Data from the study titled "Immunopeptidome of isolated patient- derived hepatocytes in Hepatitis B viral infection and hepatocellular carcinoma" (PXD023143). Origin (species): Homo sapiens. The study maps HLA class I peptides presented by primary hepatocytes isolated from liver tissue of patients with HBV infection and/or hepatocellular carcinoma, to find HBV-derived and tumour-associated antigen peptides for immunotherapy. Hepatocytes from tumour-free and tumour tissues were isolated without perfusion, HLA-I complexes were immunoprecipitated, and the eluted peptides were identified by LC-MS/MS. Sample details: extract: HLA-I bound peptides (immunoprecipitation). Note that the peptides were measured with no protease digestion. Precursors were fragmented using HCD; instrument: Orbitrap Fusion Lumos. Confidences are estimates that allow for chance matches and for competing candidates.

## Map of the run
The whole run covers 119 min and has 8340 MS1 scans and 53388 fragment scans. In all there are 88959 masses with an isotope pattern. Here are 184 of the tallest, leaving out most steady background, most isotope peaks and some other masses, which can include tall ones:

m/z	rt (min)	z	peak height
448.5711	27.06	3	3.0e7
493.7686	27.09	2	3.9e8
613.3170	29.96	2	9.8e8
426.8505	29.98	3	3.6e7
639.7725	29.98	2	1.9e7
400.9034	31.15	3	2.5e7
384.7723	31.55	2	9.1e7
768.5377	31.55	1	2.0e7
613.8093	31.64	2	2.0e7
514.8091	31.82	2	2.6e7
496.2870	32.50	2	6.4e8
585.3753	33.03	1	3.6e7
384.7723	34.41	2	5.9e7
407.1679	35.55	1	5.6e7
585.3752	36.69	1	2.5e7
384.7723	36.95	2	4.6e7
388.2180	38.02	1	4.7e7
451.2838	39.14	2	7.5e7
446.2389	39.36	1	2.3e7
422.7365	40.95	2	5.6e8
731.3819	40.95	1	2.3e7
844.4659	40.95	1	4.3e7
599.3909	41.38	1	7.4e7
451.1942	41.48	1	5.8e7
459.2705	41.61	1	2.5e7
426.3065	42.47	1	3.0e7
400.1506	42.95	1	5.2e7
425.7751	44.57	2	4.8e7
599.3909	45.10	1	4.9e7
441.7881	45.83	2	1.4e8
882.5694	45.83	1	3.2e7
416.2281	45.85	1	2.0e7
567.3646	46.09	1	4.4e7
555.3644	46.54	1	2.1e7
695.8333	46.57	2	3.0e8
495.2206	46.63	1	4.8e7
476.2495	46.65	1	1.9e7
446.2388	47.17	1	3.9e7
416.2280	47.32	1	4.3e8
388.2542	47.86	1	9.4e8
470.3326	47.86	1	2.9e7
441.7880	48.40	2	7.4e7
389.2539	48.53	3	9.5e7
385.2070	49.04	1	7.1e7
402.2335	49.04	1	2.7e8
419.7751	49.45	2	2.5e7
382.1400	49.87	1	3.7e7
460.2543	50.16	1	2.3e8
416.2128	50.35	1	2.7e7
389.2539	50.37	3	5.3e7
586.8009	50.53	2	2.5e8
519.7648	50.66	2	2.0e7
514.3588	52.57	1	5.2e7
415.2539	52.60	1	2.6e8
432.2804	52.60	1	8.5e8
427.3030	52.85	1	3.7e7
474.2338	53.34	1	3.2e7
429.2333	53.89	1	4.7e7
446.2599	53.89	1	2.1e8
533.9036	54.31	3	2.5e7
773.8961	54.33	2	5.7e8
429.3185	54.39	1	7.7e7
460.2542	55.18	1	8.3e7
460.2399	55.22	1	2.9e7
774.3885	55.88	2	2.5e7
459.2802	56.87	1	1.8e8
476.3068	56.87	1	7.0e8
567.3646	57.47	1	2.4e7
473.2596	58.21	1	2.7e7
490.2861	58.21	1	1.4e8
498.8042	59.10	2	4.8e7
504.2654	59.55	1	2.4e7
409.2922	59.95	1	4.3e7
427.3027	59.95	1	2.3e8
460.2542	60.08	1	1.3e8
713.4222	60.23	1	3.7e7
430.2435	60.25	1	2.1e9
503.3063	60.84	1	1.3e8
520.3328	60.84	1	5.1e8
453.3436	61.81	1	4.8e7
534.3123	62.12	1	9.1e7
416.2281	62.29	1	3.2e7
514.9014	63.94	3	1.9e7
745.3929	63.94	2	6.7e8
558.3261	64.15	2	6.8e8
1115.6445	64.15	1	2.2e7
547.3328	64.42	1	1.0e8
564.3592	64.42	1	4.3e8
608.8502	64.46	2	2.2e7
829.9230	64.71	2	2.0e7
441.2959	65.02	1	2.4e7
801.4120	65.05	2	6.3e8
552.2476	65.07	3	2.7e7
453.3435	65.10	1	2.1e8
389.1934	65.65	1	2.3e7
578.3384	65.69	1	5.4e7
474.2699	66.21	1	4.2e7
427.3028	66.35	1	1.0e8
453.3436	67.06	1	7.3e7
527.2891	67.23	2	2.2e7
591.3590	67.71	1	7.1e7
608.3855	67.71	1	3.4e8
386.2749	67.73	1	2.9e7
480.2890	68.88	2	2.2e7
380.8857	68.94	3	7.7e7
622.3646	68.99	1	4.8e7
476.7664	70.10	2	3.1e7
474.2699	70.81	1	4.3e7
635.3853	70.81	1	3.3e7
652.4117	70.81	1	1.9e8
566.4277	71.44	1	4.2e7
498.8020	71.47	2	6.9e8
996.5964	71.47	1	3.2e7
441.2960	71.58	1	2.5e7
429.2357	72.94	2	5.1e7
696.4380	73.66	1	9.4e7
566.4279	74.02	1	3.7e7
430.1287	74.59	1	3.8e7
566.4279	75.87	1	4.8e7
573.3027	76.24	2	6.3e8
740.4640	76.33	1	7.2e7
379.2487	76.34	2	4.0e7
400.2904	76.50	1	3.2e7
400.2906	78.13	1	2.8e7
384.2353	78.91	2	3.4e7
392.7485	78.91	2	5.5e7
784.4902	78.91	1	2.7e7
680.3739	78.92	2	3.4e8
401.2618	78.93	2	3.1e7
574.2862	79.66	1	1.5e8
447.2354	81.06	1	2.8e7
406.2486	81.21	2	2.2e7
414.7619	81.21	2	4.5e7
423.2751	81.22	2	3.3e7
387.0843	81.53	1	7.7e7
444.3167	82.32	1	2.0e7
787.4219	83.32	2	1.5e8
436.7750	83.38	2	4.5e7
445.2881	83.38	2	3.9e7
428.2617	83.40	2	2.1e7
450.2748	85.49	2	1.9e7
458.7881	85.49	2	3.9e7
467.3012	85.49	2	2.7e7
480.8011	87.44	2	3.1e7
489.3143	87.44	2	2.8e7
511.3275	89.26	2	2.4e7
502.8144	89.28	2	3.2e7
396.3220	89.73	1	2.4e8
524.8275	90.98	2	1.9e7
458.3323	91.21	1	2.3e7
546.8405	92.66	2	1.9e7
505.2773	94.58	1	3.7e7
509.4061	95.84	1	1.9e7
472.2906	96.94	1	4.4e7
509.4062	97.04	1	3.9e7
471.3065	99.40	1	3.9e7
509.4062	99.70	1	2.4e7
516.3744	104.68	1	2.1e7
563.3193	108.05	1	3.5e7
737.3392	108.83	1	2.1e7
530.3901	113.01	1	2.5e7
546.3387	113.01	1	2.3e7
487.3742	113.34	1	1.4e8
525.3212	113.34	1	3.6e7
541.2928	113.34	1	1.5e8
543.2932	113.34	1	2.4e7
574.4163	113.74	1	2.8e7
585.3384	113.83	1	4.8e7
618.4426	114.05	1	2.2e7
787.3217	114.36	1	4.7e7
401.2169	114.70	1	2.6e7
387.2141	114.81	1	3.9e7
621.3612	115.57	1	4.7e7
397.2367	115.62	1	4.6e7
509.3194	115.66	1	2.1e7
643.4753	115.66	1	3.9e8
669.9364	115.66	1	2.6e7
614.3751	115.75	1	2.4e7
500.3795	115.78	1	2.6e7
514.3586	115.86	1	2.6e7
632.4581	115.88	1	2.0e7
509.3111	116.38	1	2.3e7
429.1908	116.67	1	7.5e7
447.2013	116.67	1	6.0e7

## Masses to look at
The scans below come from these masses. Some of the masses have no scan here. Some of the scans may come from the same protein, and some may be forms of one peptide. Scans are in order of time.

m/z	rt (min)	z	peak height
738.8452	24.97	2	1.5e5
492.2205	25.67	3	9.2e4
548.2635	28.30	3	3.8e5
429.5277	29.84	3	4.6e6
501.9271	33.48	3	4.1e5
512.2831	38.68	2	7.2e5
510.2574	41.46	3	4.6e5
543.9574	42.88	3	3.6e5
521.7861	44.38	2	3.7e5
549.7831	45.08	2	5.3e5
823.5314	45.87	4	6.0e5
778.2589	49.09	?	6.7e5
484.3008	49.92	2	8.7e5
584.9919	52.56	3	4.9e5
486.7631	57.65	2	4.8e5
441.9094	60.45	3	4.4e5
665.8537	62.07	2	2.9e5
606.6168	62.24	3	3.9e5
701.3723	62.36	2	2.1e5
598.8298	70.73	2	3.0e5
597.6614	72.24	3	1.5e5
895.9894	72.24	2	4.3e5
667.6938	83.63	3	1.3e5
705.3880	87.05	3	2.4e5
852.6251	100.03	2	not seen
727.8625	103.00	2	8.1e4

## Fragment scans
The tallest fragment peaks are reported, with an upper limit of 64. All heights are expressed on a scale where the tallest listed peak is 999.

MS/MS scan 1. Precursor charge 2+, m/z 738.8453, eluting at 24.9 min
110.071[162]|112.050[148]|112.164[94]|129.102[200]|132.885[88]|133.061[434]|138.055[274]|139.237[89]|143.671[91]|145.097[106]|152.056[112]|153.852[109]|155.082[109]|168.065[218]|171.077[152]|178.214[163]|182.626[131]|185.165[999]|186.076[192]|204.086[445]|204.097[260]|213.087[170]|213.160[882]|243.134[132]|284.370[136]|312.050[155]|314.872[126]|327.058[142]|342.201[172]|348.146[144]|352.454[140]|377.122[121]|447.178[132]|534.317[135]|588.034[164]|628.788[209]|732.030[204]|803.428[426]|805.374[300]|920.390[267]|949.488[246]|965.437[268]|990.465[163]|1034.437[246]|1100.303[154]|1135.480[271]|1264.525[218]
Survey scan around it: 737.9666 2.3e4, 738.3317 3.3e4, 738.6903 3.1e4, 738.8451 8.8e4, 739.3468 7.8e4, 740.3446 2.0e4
Peak labels: 133.061 y1, 185.165 a2, 204.097 y2, 213.160 b2, 243.134 int(LE), 342.201 b3, 628.788 b11-NH3++, 805.374 y7, 920.390 y8, 1034.437 y9, 1135.480 y10, 1264.525 y11
Top candidate: VLETNDEKDQTAN
Posterior probability: 99%
Could also be: none in contention

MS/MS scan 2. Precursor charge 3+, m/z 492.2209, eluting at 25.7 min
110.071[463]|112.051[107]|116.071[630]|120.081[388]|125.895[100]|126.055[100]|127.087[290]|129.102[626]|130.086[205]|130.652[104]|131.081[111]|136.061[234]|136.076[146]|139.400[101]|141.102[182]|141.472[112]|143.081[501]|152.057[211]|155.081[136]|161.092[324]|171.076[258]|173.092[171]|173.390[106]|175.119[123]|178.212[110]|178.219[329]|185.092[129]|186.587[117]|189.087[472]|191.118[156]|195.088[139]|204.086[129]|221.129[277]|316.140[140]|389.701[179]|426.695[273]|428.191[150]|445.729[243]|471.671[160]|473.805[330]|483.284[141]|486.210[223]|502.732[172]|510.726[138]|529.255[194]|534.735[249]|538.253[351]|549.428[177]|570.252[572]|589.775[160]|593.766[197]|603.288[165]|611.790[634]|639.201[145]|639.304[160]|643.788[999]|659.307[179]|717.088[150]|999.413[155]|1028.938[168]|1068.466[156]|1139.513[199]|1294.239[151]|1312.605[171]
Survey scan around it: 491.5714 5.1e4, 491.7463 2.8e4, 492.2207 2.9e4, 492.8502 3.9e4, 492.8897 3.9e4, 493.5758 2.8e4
Peak labels: 120.081 imm. F, 161.092 a2, 171.076 b2-H2O, 189.087 b2, 426.695 y7++, 486.210 precursor-H2O+++, 534.735 y9++, 538.253 y10-CH4SO++, 570.252 y10++, 611.790 y11-CH4SO++, 643.788 y11++, 1068.466 y9, 1139.513 y10
Top candidate: STFATDDRKEGM[+15.9949]T
Posterior probability: 90%
Could also be: none in contention

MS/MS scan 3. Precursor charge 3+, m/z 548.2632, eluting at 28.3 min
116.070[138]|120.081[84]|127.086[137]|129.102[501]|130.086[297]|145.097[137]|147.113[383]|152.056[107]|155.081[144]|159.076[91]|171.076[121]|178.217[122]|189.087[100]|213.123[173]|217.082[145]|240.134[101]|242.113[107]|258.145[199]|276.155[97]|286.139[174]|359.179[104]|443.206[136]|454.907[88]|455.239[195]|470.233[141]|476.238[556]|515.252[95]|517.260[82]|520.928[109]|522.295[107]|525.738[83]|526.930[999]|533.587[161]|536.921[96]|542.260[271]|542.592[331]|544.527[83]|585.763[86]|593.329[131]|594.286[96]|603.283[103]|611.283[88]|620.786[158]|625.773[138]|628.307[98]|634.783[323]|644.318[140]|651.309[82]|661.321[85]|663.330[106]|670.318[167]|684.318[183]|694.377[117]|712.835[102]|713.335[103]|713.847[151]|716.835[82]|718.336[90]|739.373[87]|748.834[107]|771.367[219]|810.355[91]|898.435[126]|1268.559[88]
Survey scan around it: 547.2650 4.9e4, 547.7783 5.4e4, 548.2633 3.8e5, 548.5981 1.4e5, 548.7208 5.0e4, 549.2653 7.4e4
Peak labels: 120.081 imm. F, 129.102 y1-H2O, 130.086 y1-NH3, 147.113 y1, 189.087 a2, 217.082 b2, 258.145 y2-H2O, 276.155 y2, 476.238 y12+++, 522.295 y4, 526.930 precursor-CH4SO+++, 542.260 precursor-H2O+++, 542.592 precursor-NH3+++, 593.329 y5, 625.773 b11-H2O++, 634.783 b11++, 684.318 b12++, 694.377 y6, 713.847 y12++, 739.373 y13-CH4SO++, 748.834 b13++, 771.367 y13++, 898.435 y8, 1268.559 b11
Top candidate: TDDRKEGM[+15.9949]TAFVEK
Posterior probability: 99%
Could also be: none in contention

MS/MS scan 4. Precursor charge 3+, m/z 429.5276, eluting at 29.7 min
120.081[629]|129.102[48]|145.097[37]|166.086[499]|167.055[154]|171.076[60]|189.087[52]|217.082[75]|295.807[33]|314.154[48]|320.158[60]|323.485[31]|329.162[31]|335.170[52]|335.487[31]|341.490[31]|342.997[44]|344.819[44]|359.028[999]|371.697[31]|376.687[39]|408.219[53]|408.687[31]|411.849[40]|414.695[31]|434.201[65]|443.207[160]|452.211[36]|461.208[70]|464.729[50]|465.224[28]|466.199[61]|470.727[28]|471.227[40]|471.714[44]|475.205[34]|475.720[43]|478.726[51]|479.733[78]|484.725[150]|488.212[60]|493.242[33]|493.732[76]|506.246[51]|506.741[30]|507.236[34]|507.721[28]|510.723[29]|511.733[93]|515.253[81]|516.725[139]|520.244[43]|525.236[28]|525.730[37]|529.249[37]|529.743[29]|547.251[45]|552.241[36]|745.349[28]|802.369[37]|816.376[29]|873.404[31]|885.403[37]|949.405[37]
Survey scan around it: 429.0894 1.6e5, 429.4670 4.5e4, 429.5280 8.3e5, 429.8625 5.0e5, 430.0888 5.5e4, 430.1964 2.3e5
Peak labels: 120.081 imm. F, 166.086 y1, 189.087 a2, 217.082 b2, 320.158 y3-H2O, 466.199 b8-H2O++, 475.205 b8++, 488.212 b4, 516.725 b9-H2O++, 525.730 b9++, 552.241 b10-H2O++, 745.349 b6, 802.369 b7, 885.403 b8-CH4SO, 949.405 b8
Top candidate: TDDRKEGM[+15.9949]TAF
Posterior probability: 99%
Could also be: none in contention

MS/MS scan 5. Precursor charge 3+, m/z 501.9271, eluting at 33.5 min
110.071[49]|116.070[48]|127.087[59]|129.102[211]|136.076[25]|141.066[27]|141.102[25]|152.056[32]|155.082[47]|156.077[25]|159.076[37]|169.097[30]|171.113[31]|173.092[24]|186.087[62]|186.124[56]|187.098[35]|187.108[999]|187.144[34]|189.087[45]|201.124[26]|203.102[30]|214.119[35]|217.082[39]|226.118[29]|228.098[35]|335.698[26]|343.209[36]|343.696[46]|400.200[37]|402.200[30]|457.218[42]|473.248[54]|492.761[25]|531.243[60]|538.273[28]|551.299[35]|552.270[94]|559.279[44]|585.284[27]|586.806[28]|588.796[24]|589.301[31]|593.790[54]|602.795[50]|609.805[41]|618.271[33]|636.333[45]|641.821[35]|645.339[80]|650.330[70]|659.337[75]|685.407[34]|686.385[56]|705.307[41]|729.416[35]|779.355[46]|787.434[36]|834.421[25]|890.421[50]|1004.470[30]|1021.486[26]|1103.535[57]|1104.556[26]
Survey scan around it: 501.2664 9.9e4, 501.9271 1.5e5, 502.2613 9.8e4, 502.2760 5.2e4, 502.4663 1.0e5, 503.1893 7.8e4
Peak labels: 169.097 y2-H2O, 173.092 b3++, 186.124 int(KG), 187.108 y2, 189.087 a2, 201.124 int(VT), 214.119 int(NV), 217.082 b2, 402.200 b4, 531.243 b5, 552.270 b11++, 593.790 b12-H2O++, 602.795 b12++, 618.271 b6, 650.330 b13-H2O++, 659.337 b13++, 705.307 b7, 890.421 b9, 1004.470 b10, 1103.535 b11
Top candidate: SEKGESSGKNVTLPA
Posterior probability: 99%
Could also be: none in contention

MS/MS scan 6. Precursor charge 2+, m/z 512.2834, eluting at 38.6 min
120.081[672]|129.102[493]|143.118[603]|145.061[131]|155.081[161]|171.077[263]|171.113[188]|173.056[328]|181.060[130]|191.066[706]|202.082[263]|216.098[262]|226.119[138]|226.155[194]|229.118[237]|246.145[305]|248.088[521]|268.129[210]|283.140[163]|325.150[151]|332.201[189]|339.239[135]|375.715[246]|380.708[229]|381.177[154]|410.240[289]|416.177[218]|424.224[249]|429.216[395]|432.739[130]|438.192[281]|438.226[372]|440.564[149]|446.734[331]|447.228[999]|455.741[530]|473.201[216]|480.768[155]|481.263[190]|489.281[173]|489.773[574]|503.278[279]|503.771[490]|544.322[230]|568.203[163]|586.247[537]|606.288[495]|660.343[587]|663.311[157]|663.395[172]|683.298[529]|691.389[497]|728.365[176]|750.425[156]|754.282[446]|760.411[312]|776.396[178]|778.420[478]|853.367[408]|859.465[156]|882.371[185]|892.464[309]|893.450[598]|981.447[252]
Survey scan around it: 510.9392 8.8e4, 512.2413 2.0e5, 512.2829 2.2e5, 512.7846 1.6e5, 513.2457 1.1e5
Peak labels: 120.081 imm. F, 229.118 y2-NH3, 246.145 y2, 380.708 b7-H2O++, 438.226 b8-NH3++, 446.734 b8++, 503.278 precursor-H2O++, 503.771 precursor-NH3++, 544.322 b5, 663.395 a6, 691.389 b6, 750.425 a7, 760.411 b7-H2O, 778.420 b7, 892.464 b8
Top candidate: RTKSAFSNL
Posterior probability: 95%
Could also be: none in contention

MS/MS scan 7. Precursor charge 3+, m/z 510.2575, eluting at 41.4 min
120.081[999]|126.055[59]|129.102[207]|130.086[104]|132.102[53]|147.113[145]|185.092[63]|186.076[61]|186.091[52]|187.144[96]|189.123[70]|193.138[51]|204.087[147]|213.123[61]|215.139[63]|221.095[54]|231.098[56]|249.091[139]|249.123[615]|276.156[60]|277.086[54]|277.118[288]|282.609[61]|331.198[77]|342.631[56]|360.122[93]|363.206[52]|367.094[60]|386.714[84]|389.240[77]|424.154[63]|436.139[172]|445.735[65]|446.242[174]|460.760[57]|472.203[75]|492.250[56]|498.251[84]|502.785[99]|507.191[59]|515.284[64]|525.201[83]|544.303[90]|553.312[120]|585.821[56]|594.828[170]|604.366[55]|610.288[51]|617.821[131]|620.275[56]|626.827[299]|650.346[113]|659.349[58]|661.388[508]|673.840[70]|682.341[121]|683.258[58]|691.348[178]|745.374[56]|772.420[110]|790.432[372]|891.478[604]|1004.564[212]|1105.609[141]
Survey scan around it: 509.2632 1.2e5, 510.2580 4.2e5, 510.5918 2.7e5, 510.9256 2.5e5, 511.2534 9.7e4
Peak labels: 120.081 imm. F, 129.102 y1-H2O, 130.086 y1-NH3, 147.113 y1, 187.144 int(TL-CO), 215.139 int(TL), 221.095 int(M[+15.9949]T-CO), 231.098 int(TE), 249.091 int(M[+15.9949]T), 249.123 a2, 276.156 y2, 277.086 int(EM[+15.9949]), 277.118 b2, 331.198 y6++, 386.714 y7-H2O++, 389.240 y3, 424.154 b3, 446.242 y8++, 502.785 y9++, 507.191 b4-H2O, 525.201 b4, 544.303 y10-H2O++, 553.312 y10++, 594.828 y11-CH4SO++, 604.366 y5, 617.821 y11-H2O++, 620.275 b5-H2O, 626.827 y11++, 659.349 y12-CH4SO++, 661.388 y6, 682.341 y12-H2O++, 691.348 y12++, 772.420 y7-H2O, 790.432 y7, 891.478 y8, 1004.564 y9, 1105.609 y10
Top candidate: FEM[+15.9949]TLTEGSKLEK
Posterior probability: 99%
Could also be: none in contention

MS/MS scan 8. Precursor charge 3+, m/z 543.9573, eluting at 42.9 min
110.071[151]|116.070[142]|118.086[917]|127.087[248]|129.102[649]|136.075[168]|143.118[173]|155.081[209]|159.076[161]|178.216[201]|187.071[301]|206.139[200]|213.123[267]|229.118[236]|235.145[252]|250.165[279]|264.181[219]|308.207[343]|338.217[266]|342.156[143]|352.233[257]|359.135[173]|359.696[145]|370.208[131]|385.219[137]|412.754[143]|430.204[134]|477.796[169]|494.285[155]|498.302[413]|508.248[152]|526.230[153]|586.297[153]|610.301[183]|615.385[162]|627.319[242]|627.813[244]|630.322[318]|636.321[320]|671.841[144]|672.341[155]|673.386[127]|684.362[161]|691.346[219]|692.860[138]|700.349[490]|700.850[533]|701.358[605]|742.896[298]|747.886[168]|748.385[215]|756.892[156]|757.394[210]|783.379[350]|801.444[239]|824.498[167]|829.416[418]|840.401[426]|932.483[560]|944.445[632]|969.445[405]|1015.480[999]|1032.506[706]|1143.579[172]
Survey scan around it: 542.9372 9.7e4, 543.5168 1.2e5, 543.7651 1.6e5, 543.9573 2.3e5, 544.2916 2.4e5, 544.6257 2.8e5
Peak labels: 118.086 y1, 159.076 b2, 370.208 int(QAGL), 385.219 int(DRI), 430.204 b4, 508.248 b10++, 615.385 y6, 627.319 b12-H2O++, 627.813 b12-NH3++, 630.322 b6, 636.321 b12++, 671.841 b13++, 672.341 b13++ M+1, 691.346 b14-H2O++, 700.349 b14++, 700.850 b14++ M+1, 701.358 b7, 747.886 b15-H2O++, 748.385 b15-NH3++, 756.892 b15++, 757.394 b15++ M+1, 801.444 y8, 829.416 b8, 944.445 b9, 1015.480 b10, 1143.579 b11
Top candidate: TGDRISAQDAKQAGLV
Posterior probability: 99%
Could also be: none in contention

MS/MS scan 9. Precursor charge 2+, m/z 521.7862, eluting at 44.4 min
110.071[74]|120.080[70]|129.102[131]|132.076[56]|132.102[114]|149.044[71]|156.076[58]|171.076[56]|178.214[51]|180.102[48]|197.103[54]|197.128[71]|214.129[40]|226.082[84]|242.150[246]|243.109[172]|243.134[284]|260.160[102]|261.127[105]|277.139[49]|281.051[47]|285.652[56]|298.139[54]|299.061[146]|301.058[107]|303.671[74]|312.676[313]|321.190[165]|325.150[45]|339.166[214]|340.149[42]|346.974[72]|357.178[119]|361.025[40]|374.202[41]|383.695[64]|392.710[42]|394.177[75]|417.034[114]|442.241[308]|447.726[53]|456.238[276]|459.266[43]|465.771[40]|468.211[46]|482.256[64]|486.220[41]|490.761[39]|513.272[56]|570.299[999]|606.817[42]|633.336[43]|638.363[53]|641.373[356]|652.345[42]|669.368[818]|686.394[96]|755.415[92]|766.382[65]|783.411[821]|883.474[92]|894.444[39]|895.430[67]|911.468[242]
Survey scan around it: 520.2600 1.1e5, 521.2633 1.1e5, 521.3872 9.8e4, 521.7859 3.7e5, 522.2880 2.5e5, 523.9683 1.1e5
Peak labels: 132.102 y1, 197.103 b2-NH3, 214.129 b2, 242.150 y2-H2O, 243.109 int(NQ), 243.134 y2-NH3, 260.160 y2, 277.139 b5-NH3++, 285.652 b5++, 357.178 y3-NH3, 374.202 y3, 383.695 b7-NH3++, 442.241 b4, 447.726 b8-NH3++, 456.238 b8++, 513.272 precursor-NH3++, 570.299 b5, 641.373 a6, 652.345 b6-NH3, 669.368 b6, 755.415 a7, 766.382 b7-NH3, 783.411 b7, 883.474 a8, 894.444 b8-NH3, 911.468 b8
Top candidate: GRIDQVNQL
Posterior probability: 99%
Could also be: none in contention

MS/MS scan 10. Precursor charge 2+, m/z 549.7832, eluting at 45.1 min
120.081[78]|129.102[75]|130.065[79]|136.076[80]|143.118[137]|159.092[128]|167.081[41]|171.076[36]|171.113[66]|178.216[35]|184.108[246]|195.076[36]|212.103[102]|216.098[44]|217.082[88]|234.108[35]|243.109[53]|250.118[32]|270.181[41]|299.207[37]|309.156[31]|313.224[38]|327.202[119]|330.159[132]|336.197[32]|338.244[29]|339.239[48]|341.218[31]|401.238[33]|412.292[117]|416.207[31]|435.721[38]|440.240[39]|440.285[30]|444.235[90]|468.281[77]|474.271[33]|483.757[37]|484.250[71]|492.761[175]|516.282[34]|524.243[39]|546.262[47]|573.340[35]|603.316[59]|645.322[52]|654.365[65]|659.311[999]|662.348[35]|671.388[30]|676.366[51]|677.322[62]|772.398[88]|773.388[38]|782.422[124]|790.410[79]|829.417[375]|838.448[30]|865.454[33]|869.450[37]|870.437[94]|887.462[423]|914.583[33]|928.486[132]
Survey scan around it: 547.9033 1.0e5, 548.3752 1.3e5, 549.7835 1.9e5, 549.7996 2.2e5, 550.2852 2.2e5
Peak labels: 159.092 imm. W, 184.108 a2, 195.076 b2-NH3, 212.103 b2, 216.098 y2-H2O, 217.082 y2-NH3, 234.108 y2, 309.156 b3, 330.159 y5-H2O++, 339.239 int(PLK), 435.721 y7-NH3++, 444.235 y7++, 468.281 int(PLKE), 483.757 y8-H2O++, 484.250 y8-NH3++, 492.761 y8++, 654.365 int(PLKEW), 659.311 y5-H2O, 662.348 b6-NH3, 677.322 y5, 772.398 y6-H2O, 773.388 y6-NH3, 782.422 int(PLKEWQ), 790.410 y6, 865.454 b7, 869.450 y7-H2O, 870.437 y7-NH3, 887.462 y7
Top candidate: NPPLKEWQS
Posterior probability: 90%
Could also be: none in contention

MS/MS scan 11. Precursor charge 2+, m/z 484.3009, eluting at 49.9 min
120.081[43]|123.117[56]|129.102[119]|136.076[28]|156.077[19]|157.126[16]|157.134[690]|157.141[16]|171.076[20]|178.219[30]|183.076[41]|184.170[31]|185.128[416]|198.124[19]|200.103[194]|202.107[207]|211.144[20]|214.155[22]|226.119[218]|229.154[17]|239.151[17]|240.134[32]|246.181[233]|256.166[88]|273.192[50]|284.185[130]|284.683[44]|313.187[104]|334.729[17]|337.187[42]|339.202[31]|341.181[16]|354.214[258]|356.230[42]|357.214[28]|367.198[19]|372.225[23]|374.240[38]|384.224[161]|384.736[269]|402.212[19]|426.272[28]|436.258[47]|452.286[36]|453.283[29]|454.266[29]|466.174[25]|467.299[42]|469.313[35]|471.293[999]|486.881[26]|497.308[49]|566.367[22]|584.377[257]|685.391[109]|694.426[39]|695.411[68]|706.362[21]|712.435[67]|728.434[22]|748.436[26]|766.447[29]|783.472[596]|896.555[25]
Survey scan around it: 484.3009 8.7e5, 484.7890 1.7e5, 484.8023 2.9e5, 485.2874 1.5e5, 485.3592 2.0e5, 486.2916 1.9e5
Peak labels: 157.134 a2, 185.128 b2, 198.124 int(PQ-CO), 200.103 int(AQ), 211.144 int(IP), 226.119 int(PQ), 229.154 y2-NH3, 246.181 y2, 256.166 b3, 313.187 int(LAQ), 339.202 int(QIP), 354.214 int(PQK), 356.230 y3-H2O, 357.214 y3-NH3, 367.198 b4-NH3, 374.240 y3, 384.224 b4, 426.272 int(LAQI), 453.283 y4-H2O, 454.266 y4-NH3, 467.299 int(IPQK), 469.313 a5, 471.293 y4, 497.308 b5, 584.377 y5, 695.411 y6-NH3, 712.435 y6, 766.447 y7-NH3, 783.472 y7, 896.555 y8
Top candidate: ALAQIPQKV
Posterior probability: 99%
Could also be: none in contention

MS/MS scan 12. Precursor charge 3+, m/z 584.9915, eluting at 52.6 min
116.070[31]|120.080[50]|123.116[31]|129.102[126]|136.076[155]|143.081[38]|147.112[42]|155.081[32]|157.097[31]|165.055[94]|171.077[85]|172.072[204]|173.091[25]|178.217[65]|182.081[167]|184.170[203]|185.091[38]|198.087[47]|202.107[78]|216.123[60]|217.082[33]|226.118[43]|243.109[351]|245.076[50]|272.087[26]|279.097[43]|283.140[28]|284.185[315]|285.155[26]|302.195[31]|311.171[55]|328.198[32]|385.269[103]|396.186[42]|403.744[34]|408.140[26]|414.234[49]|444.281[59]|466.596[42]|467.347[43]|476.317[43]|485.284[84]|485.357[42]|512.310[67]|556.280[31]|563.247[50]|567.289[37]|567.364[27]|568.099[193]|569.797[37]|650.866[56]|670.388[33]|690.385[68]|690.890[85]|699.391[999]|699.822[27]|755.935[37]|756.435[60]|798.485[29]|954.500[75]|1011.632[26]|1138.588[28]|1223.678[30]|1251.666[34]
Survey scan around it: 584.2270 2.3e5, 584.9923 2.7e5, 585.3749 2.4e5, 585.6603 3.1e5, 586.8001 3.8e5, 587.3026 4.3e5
Peak labels: 129.102 y1-H2O, 147.112 y1, 172.072 b2, 243.109 b3, 444.281 y4, 650.866 y12++, 690.385 y13-H2O++, 690.890 y13-H2O++ M+1, 699.391 y13++, 755.935 y14++, 756.435 y14++ M+1, 1011.632 y9
Top candidate: GNAIPSSDQIRVAPSLK
Posterior probability: 90%
Could also be: none in contention

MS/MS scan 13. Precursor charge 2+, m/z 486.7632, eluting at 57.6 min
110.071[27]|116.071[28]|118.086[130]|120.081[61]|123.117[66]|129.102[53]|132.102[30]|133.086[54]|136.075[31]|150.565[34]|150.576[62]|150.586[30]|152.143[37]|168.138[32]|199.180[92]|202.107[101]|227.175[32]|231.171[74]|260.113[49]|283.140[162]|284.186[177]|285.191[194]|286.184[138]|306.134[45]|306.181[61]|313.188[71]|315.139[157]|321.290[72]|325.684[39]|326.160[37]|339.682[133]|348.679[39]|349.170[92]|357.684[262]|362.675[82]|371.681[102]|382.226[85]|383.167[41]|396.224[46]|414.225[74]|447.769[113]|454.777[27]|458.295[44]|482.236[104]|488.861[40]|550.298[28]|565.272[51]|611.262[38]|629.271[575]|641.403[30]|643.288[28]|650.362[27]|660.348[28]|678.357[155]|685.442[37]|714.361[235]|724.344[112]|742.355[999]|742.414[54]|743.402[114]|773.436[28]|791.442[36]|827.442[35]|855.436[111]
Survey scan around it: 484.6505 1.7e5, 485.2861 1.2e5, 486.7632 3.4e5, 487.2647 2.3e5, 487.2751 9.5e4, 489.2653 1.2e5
Peak labels: 110.071 imm. H, 118.086 y1, 199.180 int(LI-CO), 227.175 int(LI), 231.171 y2, 306.134 b6-H2O++, 315.139 b6++, 362.675 b7-H2O++, 371.681 b7++, 383.167 b4, 482.236 b5, 565.272 b6-CH4SO, 611.262 b6-H2O, 629.271 b6, 678.357 b7-CH4SO, 714.361 a7, 724.344 b7-H2O, 742.355 b7, 791.442 b8-CH4SO, 827.442 a8, 855.436 b8
Top candidate: GTSHVM[+15.9949]LIV
Posterior probability: 90%
Could also be: none in contention

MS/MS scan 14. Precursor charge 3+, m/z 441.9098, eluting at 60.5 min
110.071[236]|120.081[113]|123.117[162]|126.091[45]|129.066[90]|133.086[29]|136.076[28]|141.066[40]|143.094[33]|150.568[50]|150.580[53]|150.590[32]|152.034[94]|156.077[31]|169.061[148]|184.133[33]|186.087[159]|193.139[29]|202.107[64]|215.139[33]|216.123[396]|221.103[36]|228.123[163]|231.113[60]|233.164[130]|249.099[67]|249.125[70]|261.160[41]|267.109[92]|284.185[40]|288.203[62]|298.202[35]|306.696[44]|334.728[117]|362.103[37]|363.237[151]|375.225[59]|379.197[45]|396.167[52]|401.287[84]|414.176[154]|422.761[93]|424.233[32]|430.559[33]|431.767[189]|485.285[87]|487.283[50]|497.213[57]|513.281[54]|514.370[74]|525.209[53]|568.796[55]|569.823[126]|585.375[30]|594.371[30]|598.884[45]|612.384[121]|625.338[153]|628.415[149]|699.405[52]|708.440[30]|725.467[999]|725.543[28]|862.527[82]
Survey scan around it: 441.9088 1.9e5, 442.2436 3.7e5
Peak labels: 110.071 imm. H, 120.081 imm. F, 169.061 b2-NH3, 186.087 b2, 249.099 int(EH-H2O), 267.109 int(EH), 288.203 y2, 363.237 y6++, 396.167 int(FEH-H2O), 401.287 y3, 414.176 int(FEH), 431.767 y7++, 487.283 y8-H2O++, 514.370 y4, 569.823 y9++, 594.371 int(PNIIR), 625.338 y10-NH3++, 628.415 y5, 708.440 y6-NH3, 725.467 y6, 862.527 y7
Top candidate: GQFEHPNIIRL
Posterior probability: 99%
Could also be: none in contention

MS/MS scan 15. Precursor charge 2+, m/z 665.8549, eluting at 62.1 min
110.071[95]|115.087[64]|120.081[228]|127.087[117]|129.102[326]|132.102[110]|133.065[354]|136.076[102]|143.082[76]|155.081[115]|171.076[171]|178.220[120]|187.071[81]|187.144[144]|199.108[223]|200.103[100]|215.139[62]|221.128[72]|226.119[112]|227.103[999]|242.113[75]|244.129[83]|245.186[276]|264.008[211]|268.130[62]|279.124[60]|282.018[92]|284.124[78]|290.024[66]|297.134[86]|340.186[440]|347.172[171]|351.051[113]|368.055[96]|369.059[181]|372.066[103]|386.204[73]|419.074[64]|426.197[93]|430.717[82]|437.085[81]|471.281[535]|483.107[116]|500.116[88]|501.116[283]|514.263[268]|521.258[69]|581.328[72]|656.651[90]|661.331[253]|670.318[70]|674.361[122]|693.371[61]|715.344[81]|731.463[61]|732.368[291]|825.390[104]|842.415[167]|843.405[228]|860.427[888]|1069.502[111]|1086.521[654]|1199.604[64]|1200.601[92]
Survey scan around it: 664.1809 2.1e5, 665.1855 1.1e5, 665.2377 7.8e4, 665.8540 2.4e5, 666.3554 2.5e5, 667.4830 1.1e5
Peak labels: 120.081 imm. F, 132.102 y1, 187.071 b2, 199.108 int(PE-CO), 200.103 int(AQ), 226.119 int(QP), 227.103 int(PE), 245.186 y2, 340.186 int(PEI), 347.172 int(AQF), 386.204 b4, 426.197 int(AQPE), 430.717 b8++, 471.281 y4, 514.263 b5, 581.328 y5-H2O, 661.331 b6, 715.344 b7-NH3, 732.368 b7, 842.415 b8-H2O, 843.405 b8-NH3, 860.427 b8, 1069.502 b10-NH3, 1086.521 b10, 1199.604 b11, 1200.601 b11 M+1
Top candidate: GEKAQFAQPEIL
Posterior probability: 99%
Could also be: none in contention

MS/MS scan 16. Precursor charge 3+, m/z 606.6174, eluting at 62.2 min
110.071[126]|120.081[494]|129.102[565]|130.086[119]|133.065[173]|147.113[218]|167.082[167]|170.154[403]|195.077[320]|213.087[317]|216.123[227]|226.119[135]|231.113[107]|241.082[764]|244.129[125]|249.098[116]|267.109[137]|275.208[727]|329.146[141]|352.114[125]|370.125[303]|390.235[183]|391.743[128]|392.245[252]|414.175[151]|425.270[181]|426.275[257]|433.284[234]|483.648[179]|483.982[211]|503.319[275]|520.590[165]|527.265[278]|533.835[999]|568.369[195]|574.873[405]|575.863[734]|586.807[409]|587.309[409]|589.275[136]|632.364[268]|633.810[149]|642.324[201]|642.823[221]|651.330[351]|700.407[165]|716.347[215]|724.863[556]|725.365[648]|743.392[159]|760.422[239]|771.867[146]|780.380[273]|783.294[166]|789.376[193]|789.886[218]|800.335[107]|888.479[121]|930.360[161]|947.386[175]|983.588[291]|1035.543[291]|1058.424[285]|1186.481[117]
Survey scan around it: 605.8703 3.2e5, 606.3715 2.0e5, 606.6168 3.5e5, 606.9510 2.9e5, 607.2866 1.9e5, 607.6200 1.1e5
Peak labels: 110.071 imm. H, 120.081 imm. F, 129.102 y1-H2O, 130.086 y1-NH3, 147.113 y1, 213.087 a2, 241.082 b2, 244.129 int(DK), 249.098 int(EH-H2O), 267.109 int(EH), 275.208 y2, 352.114 b3-H2O, 370.125 b3, 390.235 y3, 414.175 int(FEH), 503.319 y4, 586.807 y9++, 587.309 y9++ M+1, 632.364 y5, 642.324 y10-H2O++, 642.823 y10-H2O++ M+1, 651.330 y10++, 716.347 y11-NH3++, 724.863 y11++, 725.365 y11++ M+1, 743.392 y6-NH3, 760.422 y6, 780.380 y12-H2O++, 783.294 b6, 789.376 y12++, 888.479 y7, 930.360 b7, 1035.543 y8, 1058.424 b8, 1186.481 b9
Top candidate: [-17.0265]-QEEFEHFQQELDKK
Posterior probability: 99%
Could also be: none in contention

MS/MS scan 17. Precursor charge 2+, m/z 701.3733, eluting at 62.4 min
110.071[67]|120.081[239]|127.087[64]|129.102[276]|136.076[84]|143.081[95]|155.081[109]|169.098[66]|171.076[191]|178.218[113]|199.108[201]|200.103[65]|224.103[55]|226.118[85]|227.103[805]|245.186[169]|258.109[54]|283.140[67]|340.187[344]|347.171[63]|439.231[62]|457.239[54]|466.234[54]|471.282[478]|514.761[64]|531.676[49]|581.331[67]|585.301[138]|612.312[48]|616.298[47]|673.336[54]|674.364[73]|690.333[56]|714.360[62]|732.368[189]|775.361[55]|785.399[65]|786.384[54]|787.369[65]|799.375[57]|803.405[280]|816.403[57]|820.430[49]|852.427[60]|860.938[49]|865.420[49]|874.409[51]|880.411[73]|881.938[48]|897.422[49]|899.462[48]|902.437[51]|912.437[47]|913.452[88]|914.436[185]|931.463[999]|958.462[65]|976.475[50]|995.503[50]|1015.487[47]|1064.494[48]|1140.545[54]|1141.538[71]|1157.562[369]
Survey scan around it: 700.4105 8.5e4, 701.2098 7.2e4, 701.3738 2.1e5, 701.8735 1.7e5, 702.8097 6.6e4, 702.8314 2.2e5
Against scan 15, this peptide measures about 71.04 Da heavier. The peaks in common include that scan's y2 and y4. Shifted by that mass: scan 15's b2 to 258.109 (b3 here), b4 to 457.239 (b5 here), b5 to 585.301 (b6 here), b6 to 732.368 (b7 here), b7 to 803.405 (b8 here).
Peak labels: 120.081 imm. F, 199.108 int(PE-CO), 200.103 int(AQ), 226.118 int(QP), 227.103 int(PE), 245.186 y2, 258.109 b3, 340.187 int(PEI), 347.171 int(AQF), 439.231 b5-H2O, 457.239 b5, 466.234 b9++, 471.282 y4, 514.761 b10++, 581.331 y5-H2O, 585.301 b6, 714.360 b7-H2O, 732.368 b7, 785.399 b8-H2O, 786.384 b8-NH3, 803.405 b8, 913.452 b9-H2O, 914.436 b9-NH3, 931.463 b9, 1140.545 b11-NH3, 1157.562 b11
Top candidate: AGEKAQFAQPEIL
Posterior probability: 99%
Could also be: none in contention

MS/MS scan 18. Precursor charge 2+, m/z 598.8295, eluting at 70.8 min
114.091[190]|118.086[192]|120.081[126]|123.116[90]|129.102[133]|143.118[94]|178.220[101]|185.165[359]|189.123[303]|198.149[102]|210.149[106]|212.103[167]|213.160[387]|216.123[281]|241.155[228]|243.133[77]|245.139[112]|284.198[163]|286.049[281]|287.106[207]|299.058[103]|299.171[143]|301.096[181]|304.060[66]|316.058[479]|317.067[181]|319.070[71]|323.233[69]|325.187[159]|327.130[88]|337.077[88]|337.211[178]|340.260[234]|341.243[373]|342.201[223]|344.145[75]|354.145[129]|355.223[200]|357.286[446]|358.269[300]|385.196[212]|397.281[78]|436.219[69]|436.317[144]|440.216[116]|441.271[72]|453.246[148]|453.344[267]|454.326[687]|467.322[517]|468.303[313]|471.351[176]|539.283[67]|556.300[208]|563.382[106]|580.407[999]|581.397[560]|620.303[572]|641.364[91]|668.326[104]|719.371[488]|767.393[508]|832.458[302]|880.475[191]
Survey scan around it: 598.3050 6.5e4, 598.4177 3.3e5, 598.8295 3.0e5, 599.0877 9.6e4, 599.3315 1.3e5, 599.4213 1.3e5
Peak labels: 118.086 y1, 185.165 a2, 189.123 y2, 213.160 b2, 299.171 y3-H2O, 342.201 b3, 441.271 b4, 556.300 b5, 641.364 y6, 767.393 b7, 880.475 b8
Top candidate: VLEVDPNIQAV
Posterior probability: 99%
Could also be: none in contention

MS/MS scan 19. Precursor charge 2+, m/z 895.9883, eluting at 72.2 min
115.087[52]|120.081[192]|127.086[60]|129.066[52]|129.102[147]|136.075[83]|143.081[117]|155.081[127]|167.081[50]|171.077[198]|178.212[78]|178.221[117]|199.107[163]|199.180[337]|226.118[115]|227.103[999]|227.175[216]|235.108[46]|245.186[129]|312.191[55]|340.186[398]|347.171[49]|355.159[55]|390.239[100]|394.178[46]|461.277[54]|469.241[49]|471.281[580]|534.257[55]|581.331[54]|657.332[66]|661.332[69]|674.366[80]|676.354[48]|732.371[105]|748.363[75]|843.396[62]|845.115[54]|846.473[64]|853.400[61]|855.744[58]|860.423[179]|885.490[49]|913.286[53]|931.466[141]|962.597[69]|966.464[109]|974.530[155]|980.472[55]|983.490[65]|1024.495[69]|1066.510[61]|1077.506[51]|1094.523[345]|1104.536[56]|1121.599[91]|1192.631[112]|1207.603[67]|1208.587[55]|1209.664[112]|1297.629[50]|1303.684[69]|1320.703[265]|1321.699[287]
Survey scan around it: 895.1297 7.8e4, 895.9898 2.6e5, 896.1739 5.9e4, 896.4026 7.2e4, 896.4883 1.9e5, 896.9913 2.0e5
Relative to scan 17, the neutral mass is about 389.23 Da heavier. The peaks in common include that scan's y2 and y4. Shifted by that mass: scan 17's b5 to 846.473 (b8 here), b6 to 974.530 (b9 here), b7 to 1121.599 (b10 here), b8 to 1192.631 (b11 here), b9 to 1320.703 (b12 here).
Peak labels: 120.081 imm. F, 136.075 imm. Y, 199.180 a2, 227.175 b2, 245.186 y2, 340.186 int(PEI), 347.171 int(AQF), 355.159 int(QPE), 390.239 b3, 461.277 b4, 471.281 y4, 581.331 y5-H2O, 846.473 b8, 974.530 b9, 1121.599 b10, 1192.631 b11, 1320.703 b12, 1321.699 b12 M+1
Top candidate: IIYAGEKAQFAQPEIL
Posterior probability: 99%
Could also be: none in contention

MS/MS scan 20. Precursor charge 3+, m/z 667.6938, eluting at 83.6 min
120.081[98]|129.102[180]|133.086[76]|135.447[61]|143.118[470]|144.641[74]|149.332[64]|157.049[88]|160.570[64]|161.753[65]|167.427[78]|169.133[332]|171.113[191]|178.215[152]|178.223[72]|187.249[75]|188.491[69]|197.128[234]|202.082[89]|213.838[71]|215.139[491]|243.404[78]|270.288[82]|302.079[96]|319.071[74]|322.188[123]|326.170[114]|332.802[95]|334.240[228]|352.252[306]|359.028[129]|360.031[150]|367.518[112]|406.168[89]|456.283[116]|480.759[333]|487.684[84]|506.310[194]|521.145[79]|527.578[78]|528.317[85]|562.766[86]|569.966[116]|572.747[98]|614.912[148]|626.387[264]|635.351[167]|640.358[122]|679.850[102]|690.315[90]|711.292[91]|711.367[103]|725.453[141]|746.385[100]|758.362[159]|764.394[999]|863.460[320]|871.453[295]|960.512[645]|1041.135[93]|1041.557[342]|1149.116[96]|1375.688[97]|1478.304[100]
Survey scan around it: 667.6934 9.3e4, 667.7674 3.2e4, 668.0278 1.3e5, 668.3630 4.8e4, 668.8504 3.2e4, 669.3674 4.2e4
Peak labels: 120.081 imm. F, 143.118 a2, 169.133 int(PV-CO), 171.113 b2, 197.128 int(PV), 202.082 int(NS), 322.188 y2, 326.170 int(PVE), 456.283 int(LDKV), 480.759 y8++, 506.310 y4, 626.387 b6, 635.351 y5, 725.453 b7, 746.385 y6-H2O, 764.394 y6, 863.460 y7, 960.512 y8, 1041.557 b10, 1375.688 y12
Top candidate: GILDKVVNSDPVEEAIRF
Posterior probability: 99%
Could also be: none in contention

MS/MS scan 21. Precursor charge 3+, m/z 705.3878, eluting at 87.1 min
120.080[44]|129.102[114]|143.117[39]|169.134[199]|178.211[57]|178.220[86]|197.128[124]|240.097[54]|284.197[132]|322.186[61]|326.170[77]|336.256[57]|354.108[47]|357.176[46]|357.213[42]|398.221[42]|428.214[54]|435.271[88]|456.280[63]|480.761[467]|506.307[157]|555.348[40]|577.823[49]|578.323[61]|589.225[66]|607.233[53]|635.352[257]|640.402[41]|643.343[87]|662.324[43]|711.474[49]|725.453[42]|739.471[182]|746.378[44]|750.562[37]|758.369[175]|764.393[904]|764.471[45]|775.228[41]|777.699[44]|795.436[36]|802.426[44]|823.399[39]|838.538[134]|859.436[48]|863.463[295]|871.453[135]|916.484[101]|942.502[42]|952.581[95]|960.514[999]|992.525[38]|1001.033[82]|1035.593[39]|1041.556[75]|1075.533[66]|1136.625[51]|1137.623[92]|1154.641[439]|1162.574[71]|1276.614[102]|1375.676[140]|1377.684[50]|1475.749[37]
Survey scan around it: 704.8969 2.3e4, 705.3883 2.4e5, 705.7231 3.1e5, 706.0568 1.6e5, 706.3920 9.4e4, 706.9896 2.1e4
Relative to scan 20, this peptide measures about 113.08 Da heavier. Shared peaks include that scan's y2, y4, y5, y6, y7, y8, y8++ and y12. Moved by the same mass: that scan's b2 to 284.197 (b3 here), b6 to 739.471 (b7 here), b7 to 838.538 (b8 here), b10 to 1154.641 (b11 here).
Peak labels: 120.080 imm. F, 143.117 a2, 169.134 int(PV-CO), 197.128 int(PV), 284.197 b3, 322.186 y2, 326.170 int(PVE), 357.213 int(LDK), 435.271 y3, 456.280 int(LDKV), 480.761 y8++, 506.307 y4, 577.823 b11++, 578.323 b11++ M+1, 635.352 y5, 640.402 b6, 711.474 a7, 739.471 b7, 746.378 y6-H2O, 764.393 y6, 838.538 b8, 859.436 y15++, 863.463 y7, 942.502 y8-H2O, 952.581 b9, 960.514 y8, 992.525 y18-NH3++, 1001.033 y18++, 1075.533 y9, 1136.625 b11-H2O, 1137.623 b11-NH3, 1154.641 b11, 1162.574 y10, 1276.614 y11, 1375.676 y12
Top candidate: LGILDKVVNSDPVEEAIRF
Posterior probability: 99%
Could also be: none in contention

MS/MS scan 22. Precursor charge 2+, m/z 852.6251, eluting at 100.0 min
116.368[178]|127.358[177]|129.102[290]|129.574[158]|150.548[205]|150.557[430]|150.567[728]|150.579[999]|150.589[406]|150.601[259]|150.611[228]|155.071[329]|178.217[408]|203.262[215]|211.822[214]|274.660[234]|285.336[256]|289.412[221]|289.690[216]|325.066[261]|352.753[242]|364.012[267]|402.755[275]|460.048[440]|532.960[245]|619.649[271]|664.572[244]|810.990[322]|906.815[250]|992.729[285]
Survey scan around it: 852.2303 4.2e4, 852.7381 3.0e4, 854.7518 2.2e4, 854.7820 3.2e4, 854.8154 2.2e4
Peak labels: no ion series assigned
Top candidate: unidentified

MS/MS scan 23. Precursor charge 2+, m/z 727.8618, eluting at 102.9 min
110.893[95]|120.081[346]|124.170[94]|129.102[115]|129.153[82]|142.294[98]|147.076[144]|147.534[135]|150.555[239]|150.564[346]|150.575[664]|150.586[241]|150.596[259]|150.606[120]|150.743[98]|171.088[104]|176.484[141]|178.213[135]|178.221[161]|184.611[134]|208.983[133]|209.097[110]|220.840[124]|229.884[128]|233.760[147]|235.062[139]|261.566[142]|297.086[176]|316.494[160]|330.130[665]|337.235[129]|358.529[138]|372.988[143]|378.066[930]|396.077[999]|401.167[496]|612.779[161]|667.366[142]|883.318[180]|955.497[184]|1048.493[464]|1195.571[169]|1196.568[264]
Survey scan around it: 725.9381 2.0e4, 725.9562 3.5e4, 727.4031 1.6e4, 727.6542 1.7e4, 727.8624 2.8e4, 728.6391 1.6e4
Peak labels: 120.081 imm. F, 147.076 y2, 330.130 b3, 401.167 b4, 955.497 y9, 1048.493 b10, 1195.571 b11
Top candidate: [+42.0106]-TDAAVSFAKDFLAG
Posterior probability: 90%
Could also be: none in contention

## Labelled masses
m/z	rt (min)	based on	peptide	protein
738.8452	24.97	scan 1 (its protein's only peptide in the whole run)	VLETNDEKDQTAN	SLCO1B1 (rests on one peptide)
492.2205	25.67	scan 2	STFATDDRKEGM[+15.9949]T	ECHS1
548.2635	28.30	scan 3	TDDRKEGM[+15.9949]TAFVEK	ECHS1
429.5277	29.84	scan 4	TDDRKEGM[+15.9949]TAF	ECHS1
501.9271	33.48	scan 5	SEKGESSGKNVTLPA	RPL4
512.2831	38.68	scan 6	RTKSAFSNL	EXOC4
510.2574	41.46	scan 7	FEM[+15.9949]TLTEGSKLEK	ECHS1
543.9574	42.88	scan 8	TGDRISAQDAKQAGLV	ECHS1
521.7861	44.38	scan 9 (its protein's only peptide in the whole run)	GRIDQVNQL	COPS2 (rests on one peptide)
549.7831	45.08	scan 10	NPPLKEWQS	EHHADH
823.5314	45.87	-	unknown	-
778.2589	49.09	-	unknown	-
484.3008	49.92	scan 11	ALAQIPQKV	UGT2B7 (or a close relative)
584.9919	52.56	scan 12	GNAIPSSDQIRVAPSLK	LMAN1
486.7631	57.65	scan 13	GTSHVM[+15.9949]LIV	-
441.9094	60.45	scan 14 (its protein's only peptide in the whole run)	GQFEHPNIIRL	EPHB4 (rests on one peptide)
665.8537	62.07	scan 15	GEKAQFAQPEIL	ECHS1
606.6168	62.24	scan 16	[-17.0265]-QEEFEHFQQELDKK	LMAN1
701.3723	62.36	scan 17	AGEKAQFAQPEIL	ECHS1
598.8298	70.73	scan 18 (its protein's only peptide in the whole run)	VLEVDPNIQAV	KRT8 (or a close relative) (rests on one peptide)
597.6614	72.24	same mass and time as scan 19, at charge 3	IIYAGEKAQFAQPEIL	ECHS1
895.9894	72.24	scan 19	IIYAGEKAQFAQPEIL	ECHS1
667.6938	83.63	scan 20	GILDKVVNSDPVEEAIRF	EHHADH
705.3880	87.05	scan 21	LGILDKVVNSDPVEEAIRF	EHHADH
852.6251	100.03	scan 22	unknown	-
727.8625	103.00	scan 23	[+42.0106]-TDAAVSFAKDFLAG	SLC25A5

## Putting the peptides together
- Scans 2, 3, 4, 7, 8, 15, 17 and 19: 8 peptides of Enoyl-CoA hydratase, mitochondrial (ECHS1, P30084). These scans cover residues 151-166, 194-209, 248-260 and 265-282 of its 290 residues.
- Scans 10, 20 and 21: 3 peptides of Peroxisomal bifunctional enzyme (EHHADH, Q08426). These scans cover residues 166-184 and 706-714 of its 723 residues.
- Scans 12 and 16: 2 peptides of Protein ERGIC-53 (LMAN1, P49257). These scans cover residues 71-87 and 290-303 of its 510 residues.